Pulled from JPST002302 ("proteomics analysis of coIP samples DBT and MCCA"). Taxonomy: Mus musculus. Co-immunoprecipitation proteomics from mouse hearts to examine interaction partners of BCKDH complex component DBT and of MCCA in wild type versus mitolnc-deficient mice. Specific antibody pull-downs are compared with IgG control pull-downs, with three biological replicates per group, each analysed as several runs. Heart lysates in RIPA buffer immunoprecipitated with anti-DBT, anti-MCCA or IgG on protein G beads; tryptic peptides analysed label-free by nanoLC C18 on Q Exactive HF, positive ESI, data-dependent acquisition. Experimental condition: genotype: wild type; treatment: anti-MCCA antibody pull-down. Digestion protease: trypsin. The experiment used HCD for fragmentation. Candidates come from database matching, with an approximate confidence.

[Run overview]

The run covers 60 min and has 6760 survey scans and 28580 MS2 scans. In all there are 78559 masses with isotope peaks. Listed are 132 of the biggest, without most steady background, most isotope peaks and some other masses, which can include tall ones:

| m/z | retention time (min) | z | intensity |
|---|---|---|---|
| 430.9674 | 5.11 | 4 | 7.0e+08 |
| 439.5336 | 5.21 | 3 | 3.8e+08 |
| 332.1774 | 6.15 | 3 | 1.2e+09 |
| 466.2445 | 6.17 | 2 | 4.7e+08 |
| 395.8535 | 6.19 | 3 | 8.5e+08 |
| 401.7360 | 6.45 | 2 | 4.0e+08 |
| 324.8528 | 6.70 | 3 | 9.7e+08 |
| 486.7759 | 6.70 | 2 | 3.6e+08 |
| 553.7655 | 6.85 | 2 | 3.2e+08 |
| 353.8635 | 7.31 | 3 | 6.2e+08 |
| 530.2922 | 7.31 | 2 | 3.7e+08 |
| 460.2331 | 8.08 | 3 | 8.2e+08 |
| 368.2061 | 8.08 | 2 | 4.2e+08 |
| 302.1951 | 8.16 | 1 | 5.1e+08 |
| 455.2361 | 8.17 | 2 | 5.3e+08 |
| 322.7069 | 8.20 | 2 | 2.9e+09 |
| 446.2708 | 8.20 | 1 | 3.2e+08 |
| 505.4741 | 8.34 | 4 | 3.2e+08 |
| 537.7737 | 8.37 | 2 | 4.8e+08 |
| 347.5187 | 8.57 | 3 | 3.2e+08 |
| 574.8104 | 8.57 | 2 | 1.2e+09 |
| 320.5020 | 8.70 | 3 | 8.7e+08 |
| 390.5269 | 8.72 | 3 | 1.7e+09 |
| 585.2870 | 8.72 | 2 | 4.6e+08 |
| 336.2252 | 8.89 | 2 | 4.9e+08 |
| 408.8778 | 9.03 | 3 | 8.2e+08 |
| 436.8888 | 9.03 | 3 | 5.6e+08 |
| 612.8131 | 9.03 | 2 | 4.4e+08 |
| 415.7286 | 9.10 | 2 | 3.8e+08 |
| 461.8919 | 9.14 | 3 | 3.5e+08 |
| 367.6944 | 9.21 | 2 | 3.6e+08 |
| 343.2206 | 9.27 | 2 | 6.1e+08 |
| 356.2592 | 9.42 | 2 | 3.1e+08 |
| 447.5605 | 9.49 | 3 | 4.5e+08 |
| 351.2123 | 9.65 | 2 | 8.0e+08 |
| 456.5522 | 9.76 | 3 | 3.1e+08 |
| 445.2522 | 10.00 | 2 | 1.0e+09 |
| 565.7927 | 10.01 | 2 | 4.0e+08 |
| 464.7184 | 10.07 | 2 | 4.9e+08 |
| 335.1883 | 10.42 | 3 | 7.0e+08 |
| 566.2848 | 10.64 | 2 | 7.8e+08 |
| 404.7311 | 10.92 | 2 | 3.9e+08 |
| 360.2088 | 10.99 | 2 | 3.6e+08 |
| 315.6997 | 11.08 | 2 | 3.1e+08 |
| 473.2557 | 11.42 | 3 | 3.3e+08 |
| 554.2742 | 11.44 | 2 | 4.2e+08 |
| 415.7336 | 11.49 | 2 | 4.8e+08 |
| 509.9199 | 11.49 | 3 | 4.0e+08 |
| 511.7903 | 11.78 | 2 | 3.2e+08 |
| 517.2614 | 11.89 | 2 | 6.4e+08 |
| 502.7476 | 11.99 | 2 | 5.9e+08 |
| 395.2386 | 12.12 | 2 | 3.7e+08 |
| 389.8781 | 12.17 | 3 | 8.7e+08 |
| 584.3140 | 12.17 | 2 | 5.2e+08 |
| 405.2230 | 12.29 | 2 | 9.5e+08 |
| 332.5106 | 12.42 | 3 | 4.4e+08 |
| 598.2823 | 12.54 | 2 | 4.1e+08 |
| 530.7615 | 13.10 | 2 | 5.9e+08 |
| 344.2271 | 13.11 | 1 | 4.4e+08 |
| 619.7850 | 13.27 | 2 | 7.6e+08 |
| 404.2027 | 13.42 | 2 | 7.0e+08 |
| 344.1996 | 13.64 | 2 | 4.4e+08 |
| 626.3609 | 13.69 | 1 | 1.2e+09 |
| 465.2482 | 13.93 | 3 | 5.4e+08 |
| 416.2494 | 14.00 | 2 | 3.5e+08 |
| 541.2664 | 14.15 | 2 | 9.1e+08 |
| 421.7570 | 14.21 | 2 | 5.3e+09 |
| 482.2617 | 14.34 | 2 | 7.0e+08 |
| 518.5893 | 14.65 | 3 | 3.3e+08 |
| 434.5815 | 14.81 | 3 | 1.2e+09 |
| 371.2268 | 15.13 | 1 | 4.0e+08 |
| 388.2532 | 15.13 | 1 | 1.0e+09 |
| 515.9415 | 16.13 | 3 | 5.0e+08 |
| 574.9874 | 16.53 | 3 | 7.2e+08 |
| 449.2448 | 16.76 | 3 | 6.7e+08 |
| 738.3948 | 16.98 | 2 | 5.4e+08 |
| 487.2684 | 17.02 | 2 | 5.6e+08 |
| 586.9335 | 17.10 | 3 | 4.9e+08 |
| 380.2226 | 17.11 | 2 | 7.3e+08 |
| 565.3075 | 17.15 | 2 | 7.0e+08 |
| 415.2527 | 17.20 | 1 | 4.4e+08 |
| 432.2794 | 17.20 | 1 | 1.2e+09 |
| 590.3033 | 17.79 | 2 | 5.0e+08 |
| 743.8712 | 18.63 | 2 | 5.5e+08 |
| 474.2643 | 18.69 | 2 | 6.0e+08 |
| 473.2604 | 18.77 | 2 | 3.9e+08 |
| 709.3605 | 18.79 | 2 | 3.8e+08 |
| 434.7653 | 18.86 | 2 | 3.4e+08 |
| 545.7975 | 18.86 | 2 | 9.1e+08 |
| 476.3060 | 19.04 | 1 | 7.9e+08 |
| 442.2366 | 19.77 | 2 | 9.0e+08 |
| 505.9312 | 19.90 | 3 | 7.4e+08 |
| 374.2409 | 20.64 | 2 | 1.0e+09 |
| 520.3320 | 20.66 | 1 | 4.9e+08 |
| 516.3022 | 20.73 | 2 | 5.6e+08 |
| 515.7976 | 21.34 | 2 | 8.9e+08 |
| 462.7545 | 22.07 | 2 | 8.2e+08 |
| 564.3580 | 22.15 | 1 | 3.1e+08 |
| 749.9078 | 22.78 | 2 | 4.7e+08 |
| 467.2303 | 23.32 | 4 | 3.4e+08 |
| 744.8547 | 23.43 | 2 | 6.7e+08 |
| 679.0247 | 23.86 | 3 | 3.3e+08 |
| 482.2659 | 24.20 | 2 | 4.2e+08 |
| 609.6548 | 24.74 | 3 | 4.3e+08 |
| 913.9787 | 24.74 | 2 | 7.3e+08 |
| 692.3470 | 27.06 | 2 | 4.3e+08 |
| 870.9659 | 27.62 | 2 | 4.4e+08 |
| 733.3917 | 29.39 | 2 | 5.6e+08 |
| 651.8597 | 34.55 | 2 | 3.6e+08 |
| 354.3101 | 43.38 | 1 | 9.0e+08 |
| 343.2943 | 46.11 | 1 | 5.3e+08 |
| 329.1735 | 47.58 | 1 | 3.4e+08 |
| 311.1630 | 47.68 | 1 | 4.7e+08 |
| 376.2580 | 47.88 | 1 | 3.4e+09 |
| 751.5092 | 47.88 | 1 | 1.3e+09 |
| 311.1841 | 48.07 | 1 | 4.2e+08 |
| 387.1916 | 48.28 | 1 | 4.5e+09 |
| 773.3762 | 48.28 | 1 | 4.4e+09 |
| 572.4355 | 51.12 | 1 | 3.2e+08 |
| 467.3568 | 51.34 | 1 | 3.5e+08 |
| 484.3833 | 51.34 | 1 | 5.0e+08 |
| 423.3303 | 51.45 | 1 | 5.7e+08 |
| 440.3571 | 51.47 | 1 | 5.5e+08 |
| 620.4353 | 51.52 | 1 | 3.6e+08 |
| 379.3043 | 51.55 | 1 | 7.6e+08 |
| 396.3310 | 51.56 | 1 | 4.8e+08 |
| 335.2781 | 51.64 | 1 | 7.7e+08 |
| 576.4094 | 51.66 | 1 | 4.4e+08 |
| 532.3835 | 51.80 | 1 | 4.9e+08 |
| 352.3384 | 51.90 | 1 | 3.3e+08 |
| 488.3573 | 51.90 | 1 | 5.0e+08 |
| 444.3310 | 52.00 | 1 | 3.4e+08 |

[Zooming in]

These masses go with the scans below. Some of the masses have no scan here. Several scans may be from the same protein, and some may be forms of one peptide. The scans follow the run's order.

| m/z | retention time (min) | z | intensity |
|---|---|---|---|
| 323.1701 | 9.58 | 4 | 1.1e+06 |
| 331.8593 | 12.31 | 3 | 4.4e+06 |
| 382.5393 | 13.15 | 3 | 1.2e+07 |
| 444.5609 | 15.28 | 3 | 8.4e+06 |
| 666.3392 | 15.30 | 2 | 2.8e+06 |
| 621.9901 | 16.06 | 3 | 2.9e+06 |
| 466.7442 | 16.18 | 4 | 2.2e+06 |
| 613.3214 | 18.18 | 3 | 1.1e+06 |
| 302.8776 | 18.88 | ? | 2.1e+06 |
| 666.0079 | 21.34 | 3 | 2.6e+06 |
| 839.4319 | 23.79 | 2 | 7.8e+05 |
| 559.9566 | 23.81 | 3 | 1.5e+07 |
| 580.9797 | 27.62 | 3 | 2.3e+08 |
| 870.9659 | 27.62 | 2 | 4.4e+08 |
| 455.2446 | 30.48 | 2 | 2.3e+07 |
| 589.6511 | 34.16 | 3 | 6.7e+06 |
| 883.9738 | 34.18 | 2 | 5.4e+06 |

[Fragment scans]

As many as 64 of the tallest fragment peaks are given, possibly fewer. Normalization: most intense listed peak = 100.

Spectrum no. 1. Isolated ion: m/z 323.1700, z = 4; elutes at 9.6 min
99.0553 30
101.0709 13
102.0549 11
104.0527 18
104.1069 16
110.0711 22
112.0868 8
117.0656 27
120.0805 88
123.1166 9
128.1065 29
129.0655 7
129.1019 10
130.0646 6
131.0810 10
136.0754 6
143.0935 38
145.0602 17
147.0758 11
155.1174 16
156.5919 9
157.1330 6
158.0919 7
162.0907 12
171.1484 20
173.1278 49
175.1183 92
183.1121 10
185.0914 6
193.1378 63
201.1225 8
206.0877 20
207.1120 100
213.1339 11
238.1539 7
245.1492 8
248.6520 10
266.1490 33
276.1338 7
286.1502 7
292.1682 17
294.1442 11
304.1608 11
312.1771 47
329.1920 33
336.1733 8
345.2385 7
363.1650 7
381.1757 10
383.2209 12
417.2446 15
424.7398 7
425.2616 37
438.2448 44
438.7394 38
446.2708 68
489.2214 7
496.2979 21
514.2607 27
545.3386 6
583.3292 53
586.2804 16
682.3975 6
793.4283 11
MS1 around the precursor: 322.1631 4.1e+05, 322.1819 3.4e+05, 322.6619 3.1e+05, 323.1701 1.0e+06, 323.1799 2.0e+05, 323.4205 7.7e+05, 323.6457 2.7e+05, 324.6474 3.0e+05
Possible peptides:
- GSSFQTVSALHR | 99%
From: Myosin-6 (Myh6, Q02566) (or a close relative)
Annotated peaks:
* 175.1183 = y1
* 120.0805 = immonium F
* 583.3292 = y5
* 312.1771 = y2
* 425.2616 = y3
* 117.0656 = a2
* 110.0711 = immonium H
* 496.2979 = y4
* 145.0602 = b2
* 292.1682 = y5^2+
* 101.0709 = immonium Q
* 383.2209 = y7-18^2+
* 213.1339 = y3^2+
* 248.6520 = y4^2+
* 156.5919 = y2^2+
* 112.0868 = immonium R-17
* 158.0919 = y1-17
* 363.1650 = SFQ internal
* 682.3975 = y6

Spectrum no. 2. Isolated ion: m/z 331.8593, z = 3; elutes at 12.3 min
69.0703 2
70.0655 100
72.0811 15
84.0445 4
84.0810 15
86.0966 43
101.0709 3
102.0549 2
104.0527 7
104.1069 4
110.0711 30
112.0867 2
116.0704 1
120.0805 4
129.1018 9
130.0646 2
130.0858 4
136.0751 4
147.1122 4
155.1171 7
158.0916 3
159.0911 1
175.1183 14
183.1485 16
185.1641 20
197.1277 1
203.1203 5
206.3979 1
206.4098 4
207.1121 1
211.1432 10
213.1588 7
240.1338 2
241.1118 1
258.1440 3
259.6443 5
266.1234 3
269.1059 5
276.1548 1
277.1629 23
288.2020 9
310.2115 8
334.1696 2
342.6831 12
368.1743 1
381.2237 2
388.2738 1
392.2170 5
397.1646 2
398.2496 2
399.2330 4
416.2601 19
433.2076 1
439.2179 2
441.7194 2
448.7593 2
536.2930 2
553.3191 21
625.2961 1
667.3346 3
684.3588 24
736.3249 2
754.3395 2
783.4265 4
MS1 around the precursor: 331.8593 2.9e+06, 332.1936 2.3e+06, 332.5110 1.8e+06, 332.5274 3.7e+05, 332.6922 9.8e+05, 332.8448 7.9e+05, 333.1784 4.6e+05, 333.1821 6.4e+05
Possible peptides:
- PLVMHQLR | 99%
From: Myosin-6 (Myh6, Q02566) (or a close relative)
Annotated peaks:
* 70.0655 = immonium P
* 86.0966 = immonium L/I
* 110.0711 = immonium H
* 684.3588 = y5
* 277.1629 = y4^2+
* 553.3191 = y4
* 185.1641 = LV-28 internal
* 416.2601 = y3
* 183.1485 = a2
* 72.0811 = immonium V
* 175.1183 = y1
* 342.6831 = y5^2+
* 211.1432 = b2
* 288.2020 = y2
* 310.2115 = b3
* 104.0527 = immonium M
* 213.1588 = LV internal
* 392.2170 = y6^2+
* 269.1059 = MH internal
* 84.0445 = immonium Q-17
* 783.4265 = y6
* 399.2330 = y3-17
* 266.1234 = HQ internal
* 158.0916 = y1-17
* 101.0709 = immonium Q
* 667.3346 = y5-17
* 536.2930 = y4-17
* 448.7593 = y7^2+
* 397.1646 = MHQ internal
* 398.2496 = y3-18
* 334.1696 = y5-17^2+
* 112.0867 = immonium R-17
* 241.1118 = MH-28 internal
* 368.1743 = VMH internal

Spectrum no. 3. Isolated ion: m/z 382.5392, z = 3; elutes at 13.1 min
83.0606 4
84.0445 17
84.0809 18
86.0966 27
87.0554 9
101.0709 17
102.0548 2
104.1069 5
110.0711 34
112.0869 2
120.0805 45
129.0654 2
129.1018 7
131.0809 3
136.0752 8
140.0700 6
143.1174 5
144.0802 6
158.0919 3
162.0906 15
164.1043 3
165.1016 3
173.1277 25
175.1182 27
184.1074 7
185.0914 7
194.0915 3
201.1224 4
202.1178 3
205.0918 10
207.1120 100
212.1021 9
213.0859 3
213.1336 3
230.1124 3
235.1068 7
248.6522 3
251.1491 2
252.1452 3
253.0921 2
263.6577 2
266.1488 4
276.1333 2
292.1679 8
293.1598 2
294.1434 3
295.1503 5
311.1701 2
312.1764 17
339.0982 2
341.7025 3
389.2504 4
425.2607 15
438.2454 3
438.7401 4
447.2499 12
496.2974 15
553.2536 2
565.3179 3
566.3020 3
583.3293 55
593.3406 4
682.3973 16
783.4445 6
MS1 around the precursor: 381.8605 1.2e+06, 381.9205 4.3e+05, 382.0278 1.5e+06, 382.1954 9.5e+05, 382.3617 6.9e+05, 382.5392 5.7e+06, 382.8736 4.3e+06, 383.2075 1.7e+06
Against scan 1, this peptide measures about 144.06 Da lighter. Recurring here: that scan's y2, y3, y3^2+, y4, y4^2+, y5, y5^2+ and y6.
Possible peptides:
- SFQTVSALHR | 99%
From: Myosin-6 (Myh6, Q02566) (or a close relative)
Annotated peaks:
* 207.1120 = a2
* 583.3293 = y5
* 120.0805 = immonium F
* 110.0711 = immonium H
* 175.1182 = y1
* 86.0966 = immonium L/I
* 173.1277 = TV-28 internal
* 101.0709 = immonium Q
* 84.0445 = immonium Q-17
* 312.1764 = y2
* 682.3973 = y6
* 425.2607 = y3
* 496.2974 = y4
* 447.2499 = y8-18^2+
* 212.1021 = QT-18 internal
* 292.1679 = y5^2+
* 235.1068 = b2
* 783.4445 = y7
* 295.1503 = y2-17
* 201.1224 = TV internal
* 230.1124 = QT internal
* 565.3179 = y5-18
* 213.1336 = y3^2+
* 158.0919 = y1-17
* 341.7025 = y6^2+
* 202.1178 = QT-28 internal
* 566.3020 = y5-17
* 248.6522 = y4^2+
* 276.1333 = FQ internal
* 251.1491 = LH internal
* 112.0869 = immonium R-17

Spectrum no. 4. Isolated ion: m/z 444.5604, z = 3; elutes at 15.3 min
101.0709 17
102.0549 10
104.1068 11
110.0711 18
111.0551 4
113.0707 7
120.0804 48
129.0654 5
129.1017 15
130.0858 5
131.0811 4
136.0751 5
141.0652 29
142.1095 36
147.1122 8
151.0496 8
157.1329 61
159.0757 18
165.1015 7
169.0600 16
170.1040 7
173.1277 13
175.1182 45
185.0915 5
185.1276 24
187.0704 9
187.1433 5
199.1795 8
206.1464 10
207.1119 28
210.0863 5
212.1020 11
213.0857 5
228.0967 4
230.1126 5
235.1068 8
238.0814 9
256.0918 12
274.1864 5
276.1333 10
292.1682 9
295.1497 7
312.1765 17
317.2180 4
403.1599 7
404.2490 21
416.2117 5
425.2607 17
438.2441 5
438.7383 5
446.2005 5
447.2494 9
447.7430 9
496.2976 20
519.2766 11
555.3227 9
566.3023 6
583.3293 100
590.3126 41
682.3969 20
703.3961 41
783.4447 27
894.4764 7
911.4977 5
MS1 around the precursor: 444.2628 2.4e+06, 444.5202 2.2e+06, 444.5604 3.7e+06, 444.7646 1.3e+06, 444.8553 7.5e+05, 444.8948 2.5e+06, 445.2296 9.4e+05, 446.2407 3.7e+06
Compared with scan 1, the neutral mass is about 42.01 Da heavier. Recurring here: that scan's y1, y2, y3, y4, y5, y5^2+ and y6. Moved by the same mass: that scan's b2 to 187.0704.
Possible peptides:
- [Acetyl]-GSSFQTVSALHR | 85%
- none of these | 15%
From: Myosin-6 (Myh6, Q02566) (or a close relative)
Annotated peaks:
* 583.3293 = y5
* 157.1329 = AL-28 internal
* 120.0804 = immonium F
* 175.1182 = y1
* 207.1119 = SF-28 internal
* 783.4447 = y7
* 185.1276 = AL internal
* 682.3969 = y6
* 496.2976 = y4
* 159.0757 = a2
* 110.0711 = immonium H
* 312.1765 = y2
* 101.0709 = immonium Q
* 425.2607 = y3
* 169.0600 = b2-18
* 256.0918 = b3-18
* 212.1020 = QT-18 internal
* 276.1333 = FQ internal
* 447.2494 = y8-18^2+
* 292.1682 = y5^2+
* 187.0704 = b2
* 447.7430 = y8-17^2+
* 235.1068 = SF internal
* 295.1497 = y2-17
* 403.1599 = b4-18
* 894.4764 = y8-17
* 566.3023 = y5-17
* 911.4977 = y8
* 416.2117 = QTVS internal
* 230.1126 = QT internal

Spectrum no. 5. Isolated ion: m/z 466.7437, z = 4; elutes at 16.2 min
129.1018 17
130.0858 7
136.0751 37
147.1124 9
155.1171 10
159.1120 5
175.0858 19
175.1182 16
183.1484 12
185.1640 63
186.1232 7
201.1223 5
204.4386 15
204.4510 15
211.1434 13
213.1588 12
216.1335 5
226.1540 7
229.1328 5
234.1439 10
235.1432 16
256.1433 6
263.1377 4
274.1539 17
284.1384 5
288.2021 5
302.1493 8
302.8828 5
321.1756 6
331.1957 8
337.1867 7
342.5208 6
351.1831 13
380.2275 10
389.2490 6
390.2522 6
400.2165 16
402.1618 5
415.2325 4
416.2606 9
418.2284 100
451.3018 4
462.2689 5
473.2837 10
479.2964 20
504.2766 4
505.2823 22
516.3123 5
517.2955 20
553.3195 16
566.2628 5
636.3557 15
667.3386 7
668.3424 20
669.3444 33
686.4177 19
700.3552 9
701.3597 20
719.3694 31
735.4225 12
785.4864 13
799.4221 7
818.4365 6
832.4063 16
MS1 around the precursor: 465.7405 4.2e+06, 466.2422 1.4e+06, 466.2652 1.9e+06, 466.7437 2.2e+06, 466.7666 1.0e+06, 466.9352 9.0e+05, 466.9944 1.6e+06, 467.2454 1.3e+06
Possible peptides: unknown

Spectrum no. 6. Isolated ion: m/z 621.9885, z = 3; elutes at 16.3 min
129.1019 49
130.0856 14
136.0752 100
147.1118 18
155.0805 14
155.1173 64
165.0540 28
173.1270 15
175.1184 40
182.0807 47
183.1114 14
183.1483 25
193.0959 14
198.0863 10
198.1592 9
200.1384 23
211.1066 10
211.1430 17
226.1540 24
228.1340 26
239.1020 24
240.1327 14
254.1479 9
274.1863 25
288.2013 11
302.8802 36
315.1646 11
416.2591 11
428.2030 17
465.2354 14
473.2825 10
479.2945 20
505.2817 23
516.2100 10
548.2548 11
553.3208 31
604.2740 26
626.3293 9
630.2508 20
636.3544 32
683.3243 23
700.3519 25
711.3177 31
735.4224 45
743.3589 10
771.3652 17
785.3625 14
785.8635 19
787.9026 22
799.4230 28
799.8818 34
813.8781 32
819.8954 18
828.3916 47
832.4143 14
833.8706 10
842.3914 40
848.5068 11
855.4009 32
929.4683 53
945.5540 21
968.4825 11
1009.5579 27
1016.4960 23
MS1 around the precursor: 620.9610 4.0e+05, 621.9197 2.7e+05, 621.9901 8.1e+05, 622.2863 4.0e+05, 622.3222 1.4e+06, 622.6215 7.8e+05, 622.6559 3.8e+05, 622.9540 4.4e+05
Possible peptides: no peptide assigned

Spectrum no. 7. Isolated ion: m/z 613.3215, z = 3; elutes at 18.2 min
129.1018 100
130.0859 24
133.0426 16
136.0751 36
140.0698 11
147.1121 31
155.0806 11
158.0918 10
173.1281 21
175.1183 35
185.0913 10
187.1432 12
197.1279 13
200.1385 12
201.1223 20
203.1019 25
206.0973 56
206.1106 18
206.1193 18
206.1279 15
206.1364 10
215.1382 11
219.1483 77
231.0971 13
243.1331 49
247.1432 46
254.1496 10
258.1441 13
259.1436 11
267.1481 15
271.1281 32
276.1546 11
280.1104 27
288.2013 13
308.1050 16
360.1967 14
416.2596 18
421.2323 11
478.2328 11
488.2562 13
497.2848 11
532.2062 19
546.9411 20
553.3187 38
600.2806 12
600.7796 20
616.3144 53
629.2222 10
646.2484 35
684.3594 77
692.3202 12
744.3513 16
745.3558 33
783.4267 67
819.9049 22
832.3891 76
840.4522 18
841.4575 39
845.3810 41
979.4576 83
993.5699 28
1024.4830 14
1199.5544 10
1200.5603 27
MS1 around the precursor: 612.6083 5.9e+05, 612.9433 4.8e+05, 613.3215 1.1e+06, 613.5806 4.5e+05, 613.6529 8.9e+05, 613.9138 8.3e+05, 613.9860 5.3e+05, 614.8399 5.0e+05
Compared with scan 2, this peptide measures about 844.39 Da heavier. The peaks in common include that scan's y1, y2, y3, y4, y5 and y6.
Possible peptides:
- KAPGVM[Dioxidation]DNPLVMHQLR | 85%
- none of these | 15%
From: Myosin-6 (Myh6, Q02566)
Annotated peaks:
* 684.3594 = y5
* 783.4267 = y6
* 616.3144 = b6
* 845.3810 = b8
* 553.3187 = y4
* 646.2484 = PGVM[Dioxidation]DN internal
* 175.1183 = y1
* 993.5699 = y8
* 819.9049 = y14^2+
* 546.9411 = y14^3+
* 532.2062 = PGVM[Dioxidation]D internal
* 416.2596 = y3
* 288.2013 = y2
* 200.1385 = b2
* 497.2848 = y8^2+
* 254.1496 = PGV internal
* 158.0918 = y1-17

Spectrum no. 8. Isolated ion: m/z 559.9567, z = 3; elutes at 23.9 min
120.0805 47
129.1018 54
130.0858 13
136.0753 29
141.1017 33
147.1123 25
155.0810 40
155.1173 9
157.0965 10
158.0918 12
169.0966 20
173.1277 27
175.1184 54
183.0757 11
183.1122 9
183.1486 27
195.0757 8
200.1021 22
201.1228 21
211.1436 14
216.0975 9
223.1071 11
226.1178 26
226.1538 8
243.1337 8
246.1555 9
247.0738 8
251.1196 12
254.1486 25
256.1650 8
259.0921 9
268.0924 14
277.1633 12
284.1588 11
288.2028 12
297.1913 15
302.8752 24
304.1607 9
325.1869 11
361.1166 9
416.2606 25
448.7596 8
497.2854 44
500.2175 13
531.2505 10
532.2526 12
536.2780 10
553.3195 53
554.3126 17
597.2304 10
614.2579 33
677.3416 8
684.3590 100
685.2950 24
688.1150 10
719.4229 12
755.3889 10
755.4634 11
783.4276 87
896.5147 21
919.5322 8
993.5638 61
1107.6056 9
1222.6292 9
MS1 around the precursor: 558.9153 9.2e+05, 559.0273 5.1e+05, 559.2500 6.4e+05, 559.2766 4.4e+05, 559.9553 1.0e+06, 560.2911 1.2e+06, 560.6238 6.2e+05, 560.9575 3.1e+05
Against scan 2, this peptide measures about 684.29 Da heavier. Recurring here: that scan's y1, y2, y3, y4, y4^2+, y5, y6 and y7^2+.
Possible peptides:
- APGVMDNPLVMHQLR | 99%
From: Myosin-6 (Myh6, Q02566)
Annotated peaks:
* 684.3590 = y5
* 783.4276 = y6
* 993.5638 = y8
* 175.1184 = y1
* 129.1018 = GV-28 internal
* 553.3195 = y4
* 497.2854 = y8^2+
* 155.0810 = PG internal
* 614.2579 = PGVMDN internal
* 141.1017 = a2
* 183.1486 = PL-28 internal
* 226.1178 = b3
* 416.2606 = y3
* 254.1486 = PGV internal
* 685.2950 = b7
* 896.5147 = y7
* 169.0966 = b2
* 554.3126 = y9^2+
* 297.1913 = a4
* 211.1436 = PL internal
* 500.2175 = PGVMD internal
* 277.1633 = y4^2+
* 158.0918 = y1-17
* 288.2028 = y2
* 325.1869 = b4
* 157.0965 = GV internal
* 536.2780 = y14^3+
* 755.3889 = y13^2+
* 1107.6056 = y9
* 361.1166 = MDN internal
* 1222.6292 = y10
* 677.3416 = y11^2+
* 448.7596 = y7^2+
* 247.0738 = MD internal

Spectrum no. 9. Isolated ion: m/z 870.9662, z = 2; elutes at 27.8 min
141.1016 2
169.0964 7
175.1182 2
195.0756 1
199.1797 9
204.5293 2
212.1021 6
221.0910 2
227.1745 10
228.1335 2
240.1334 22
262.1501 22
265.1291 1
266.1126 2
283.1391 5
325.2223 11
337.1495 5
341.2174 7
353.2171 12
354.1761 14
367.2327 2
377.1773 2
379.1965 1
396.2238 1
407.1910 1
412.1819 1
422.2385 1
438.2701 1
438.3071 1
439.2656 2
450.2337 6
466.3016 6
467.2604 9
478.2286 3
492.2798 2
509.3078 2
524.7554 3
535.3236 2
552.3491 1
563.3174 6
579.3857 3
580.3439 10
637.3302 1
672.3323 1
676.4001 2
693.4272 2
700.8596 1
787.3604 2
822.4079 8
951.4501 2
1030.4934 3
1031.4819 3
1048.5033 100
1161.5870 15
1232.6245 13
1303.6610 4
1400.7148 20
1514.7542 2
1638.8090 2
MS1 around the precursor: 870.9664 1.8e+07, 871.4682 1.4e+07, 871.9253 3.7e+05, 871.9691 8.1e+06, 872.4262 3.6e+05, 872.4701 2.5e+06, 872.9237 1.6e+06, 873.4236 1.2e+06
Possible peptides:
- ILNPAAIPEGQFIDSR | 99%
From: Myosin-6 (Myh6, Q02566) (or a close relative)
Annotated peaks:
* 1048.5033 = y9
* 240.1334 = PAA internal
* 262.1501 = y2
* 1400.7148 = y13
* 1161.5870 = y10
* 354.1761 = NPAA internal
* 1232.6245 = y11
* 353.2171 = PAAI internal
* 227.1745 = b2
* 580.3439 = b6
* 199.1797 = a2
* 822.4079 = y7
* 341.2174 = b3
* 169.0964 = PA internal
* 563.3174 = b6-17
* 212.1021 = NP internal
* 283.1391 = NPA internal
* 1303.6610 = y12
* 524.7554 = y9^2+
* 1031.4819 = y9-17
* 1030.4934 = y9-18
* 1514.7542 = y14
* 951.4501 = y8
* 377.1773 = y3
* 228.1335 = LN internal
* 492.2798 = b5-17
* 693.4272 = b7
* 676.4001 = b7-17
* 141.1016 = PA-28 internal
* 509.3078 = b5
* 175.1182 = y1
* 438.2701 = b4
* 396.2238 = LNPA internal
* 552.3491 = a6
* 700.8596 = y13^2+
* 637.3302 = y5
* 412.1819 = PEGQ internal
* 672.3323 = PEGQFI internal

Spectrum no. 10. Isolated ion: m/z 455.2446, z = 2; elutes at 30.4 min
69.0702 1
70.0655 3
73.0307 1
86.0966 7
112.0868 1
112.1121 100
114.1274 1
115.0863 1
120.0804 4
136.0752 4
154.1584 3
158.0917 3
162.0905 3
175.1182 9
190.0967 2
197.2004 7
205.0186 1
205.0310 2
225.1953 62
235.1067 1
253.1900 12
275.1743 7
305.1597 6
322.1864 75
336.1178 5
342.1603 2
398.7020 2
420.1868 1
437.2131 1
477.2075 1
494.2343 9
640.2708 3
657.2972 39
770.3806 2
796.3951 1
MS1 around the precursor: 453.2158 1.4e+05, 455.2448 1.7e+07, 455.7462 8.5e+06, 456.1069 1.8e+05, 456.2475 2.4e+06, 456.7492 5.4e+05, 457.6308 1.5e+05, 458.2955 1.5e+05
Possible peptides:
- [Delta:H(2)C(2)]-ILYGDFR | 85%
- none of these | 15%
From: Myosin-6 (Myh6, Q02566) (or a close relative)
Annotated peaks:
* 112.1121 = a1
* 322.1864 = y2
* 225.1953 = a2
* 657.2972 = y5
* 253.1900 = b2
* 175.1182 = y1
* 494.2343 = y4
* 86.0966 = immonium L/I
* 305.1597 = y2-17
* 336.1178 = YGD internal
* 120.0804 = immonium F
* 136.0752 = immonium Y
* 158.0917 = y1-17
* 640.2708 = y5-17
* 770.3806 = y6
* 477.2075 = y4-17
* 112.0868 = immonium R-17
* 420.1868 = y3-17
* 437.2131 = y3

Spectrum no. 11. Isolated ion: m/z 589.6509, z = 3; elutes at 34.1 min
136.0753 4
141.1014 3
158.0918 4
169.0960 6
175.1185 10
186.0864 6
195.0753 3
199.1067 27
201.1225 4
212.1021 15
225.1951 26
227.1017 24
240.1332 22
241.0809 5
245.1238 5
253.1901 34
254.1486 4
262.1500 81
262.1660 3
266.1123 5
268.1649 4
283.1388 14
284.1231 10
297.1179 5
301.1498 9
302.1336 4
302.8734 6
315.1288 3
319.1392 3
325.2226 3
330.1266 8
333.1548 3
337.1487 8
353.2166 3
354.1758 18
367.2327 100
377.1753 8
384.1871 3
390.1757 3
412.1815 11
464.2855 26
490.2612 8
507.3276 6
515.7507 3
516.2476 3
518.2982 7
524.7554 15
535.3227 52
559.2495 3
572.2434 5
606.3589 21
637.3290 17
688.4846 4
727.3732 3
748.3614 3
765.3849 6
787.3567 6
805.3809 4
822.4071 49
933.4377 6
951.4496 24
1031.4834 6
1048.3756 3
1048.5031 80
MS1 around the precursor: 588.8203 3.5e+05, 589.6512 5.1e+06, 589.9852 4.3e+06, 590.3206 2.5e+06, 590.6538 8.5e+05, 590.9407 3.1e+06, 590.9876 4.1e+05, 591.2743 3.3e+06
Against scan 9, this peptide measures about 26.01 Da heavier. The peaks in common include that scan's y1, y2, y3, y5, y7, y8, y9 and y9^2+. Shifted by that mass: that scan's b2 to 253.1901, b3 to 367.2327, b4 to 464.2855, b5 to 535.3227, b6 to 606.3589.
Possible peptides:
- [Delta:H(2)C(2)]-ILNPAAIPEGQFIDSR | 90%
From: Myosin-6 (Myh6, Q02566) (or a close relative)
Annotated peaks:
* 367.2327 = b3
* 262.1500 = y2
* 1048.5031 = y9
* 535.3227 = b5
* 822.4071 = y7
* 253.1901 = b2
* 199.1067 = PE-28 internal
* 225.1951 = a2
* 464.2855 = b4
* 951.4496 = y8
* 227.1017 = PE internal
* 240.1332 = PAA internal
* 606.3589 = b6
* 354.1758 = NPAA internal
* 637.3290 = y5
* 524.7554 = y9^2+
* 212.1021 = NP internal
* 283.1388 = NPA internal
* 412.1815 = PEGQ internal
* 284.1231 = PEG internal
* 175.1185 = y1
* 377.1753 = y3
* 490.2612 = y4
* 518.2982 = b5-17
* 169.0960 = PA internal
* 933.4377 = y8-18
* 507.3276 = a5
* 765.3849 = y6
* 1031.4834 = y9-17
* 186.0864 = GQ internal
* 266.1123 = PEG-18 internal
* 297.1179 = EGQ-18 internal
* 245.1238 = y2-17
* 158.0918 = y1-17
* 805.3809 = y7-17
* 333.1548 = GQF internal
* 748.3614 = y6-17
* 141.1014 = PA-28 internal
* 516.2476 = y9-18^2+ M+1
* 315.1288 = EGQ internal
* 559.2495 = PEGQF internal
* 515.7507 = y9-18^2+
* 353.2166 = PAAI internal

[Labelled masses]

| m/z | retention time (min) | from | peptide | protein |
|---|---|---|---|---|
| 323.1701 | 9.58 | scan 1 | GSSFQTVSALHR | Myh6 (or a close relative) |
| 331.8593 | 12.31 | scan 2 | PLVMHQLR | Myh6 (or a close relative) |
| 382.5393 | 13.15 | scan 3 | SFQTVSALHR | Myh6 (or a close relative) |
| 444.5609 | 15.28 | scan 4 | [Acetyl]-GSSFQTVSALHR | Myh6 (or a close relative) |
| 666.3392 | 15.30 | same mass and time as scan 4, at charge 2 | [Acetyl]-GSSFQTVSALHR | Myh6 (or a close relative) |
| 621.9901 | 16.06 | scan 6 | unknown | - |
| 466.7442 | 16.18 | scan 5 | unknown | - |
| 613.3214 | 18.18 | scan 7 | KAPGVM[Dioxidation]DNPLVMHQLR | Myh6 |
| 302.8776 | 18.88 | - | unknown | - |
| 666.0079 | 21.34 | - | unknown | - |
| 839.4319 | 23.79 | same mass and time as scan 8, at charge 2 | APGVMDNPLVMHQLR | Myh6 |
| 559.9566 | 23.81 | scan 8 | APGVMDNPLVMHQLR | Myh6 |
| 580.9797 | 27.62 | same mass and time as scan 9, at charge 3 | ILNPAAIPEGQFIDSR | Myh6 (or a close relative) |
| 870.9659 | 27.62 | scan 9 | ILNPAAIPEGQFIDSR | Myh6 (or a close relative) |
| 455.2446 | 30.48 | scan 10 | [Delta:H(2)C(2)]-ILYGDFR | Myh6 (or a close relative) |
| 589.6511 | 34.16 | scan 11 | [Delta:H(2)C(2)]-ILNPAAIPEGQFIDSR | Myh6 (or a close relative) |
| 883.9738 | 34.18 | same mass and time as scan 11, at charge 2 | [Delta:H(2)C(2)]-ILNPAAIPEGQFIDSR | Myh6 (or a close relative) |

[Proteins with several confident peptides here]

- Scans 1, 2, 3, 4, 7, 8, 9, 10 and 11: 7 peptides of Myosin-6 (Myh6, Q02566). These scans cover residues 643-654, 681-696, 715-721 and 726-741 of its 1938 residues. 5 of the peptides could also come from a close relative.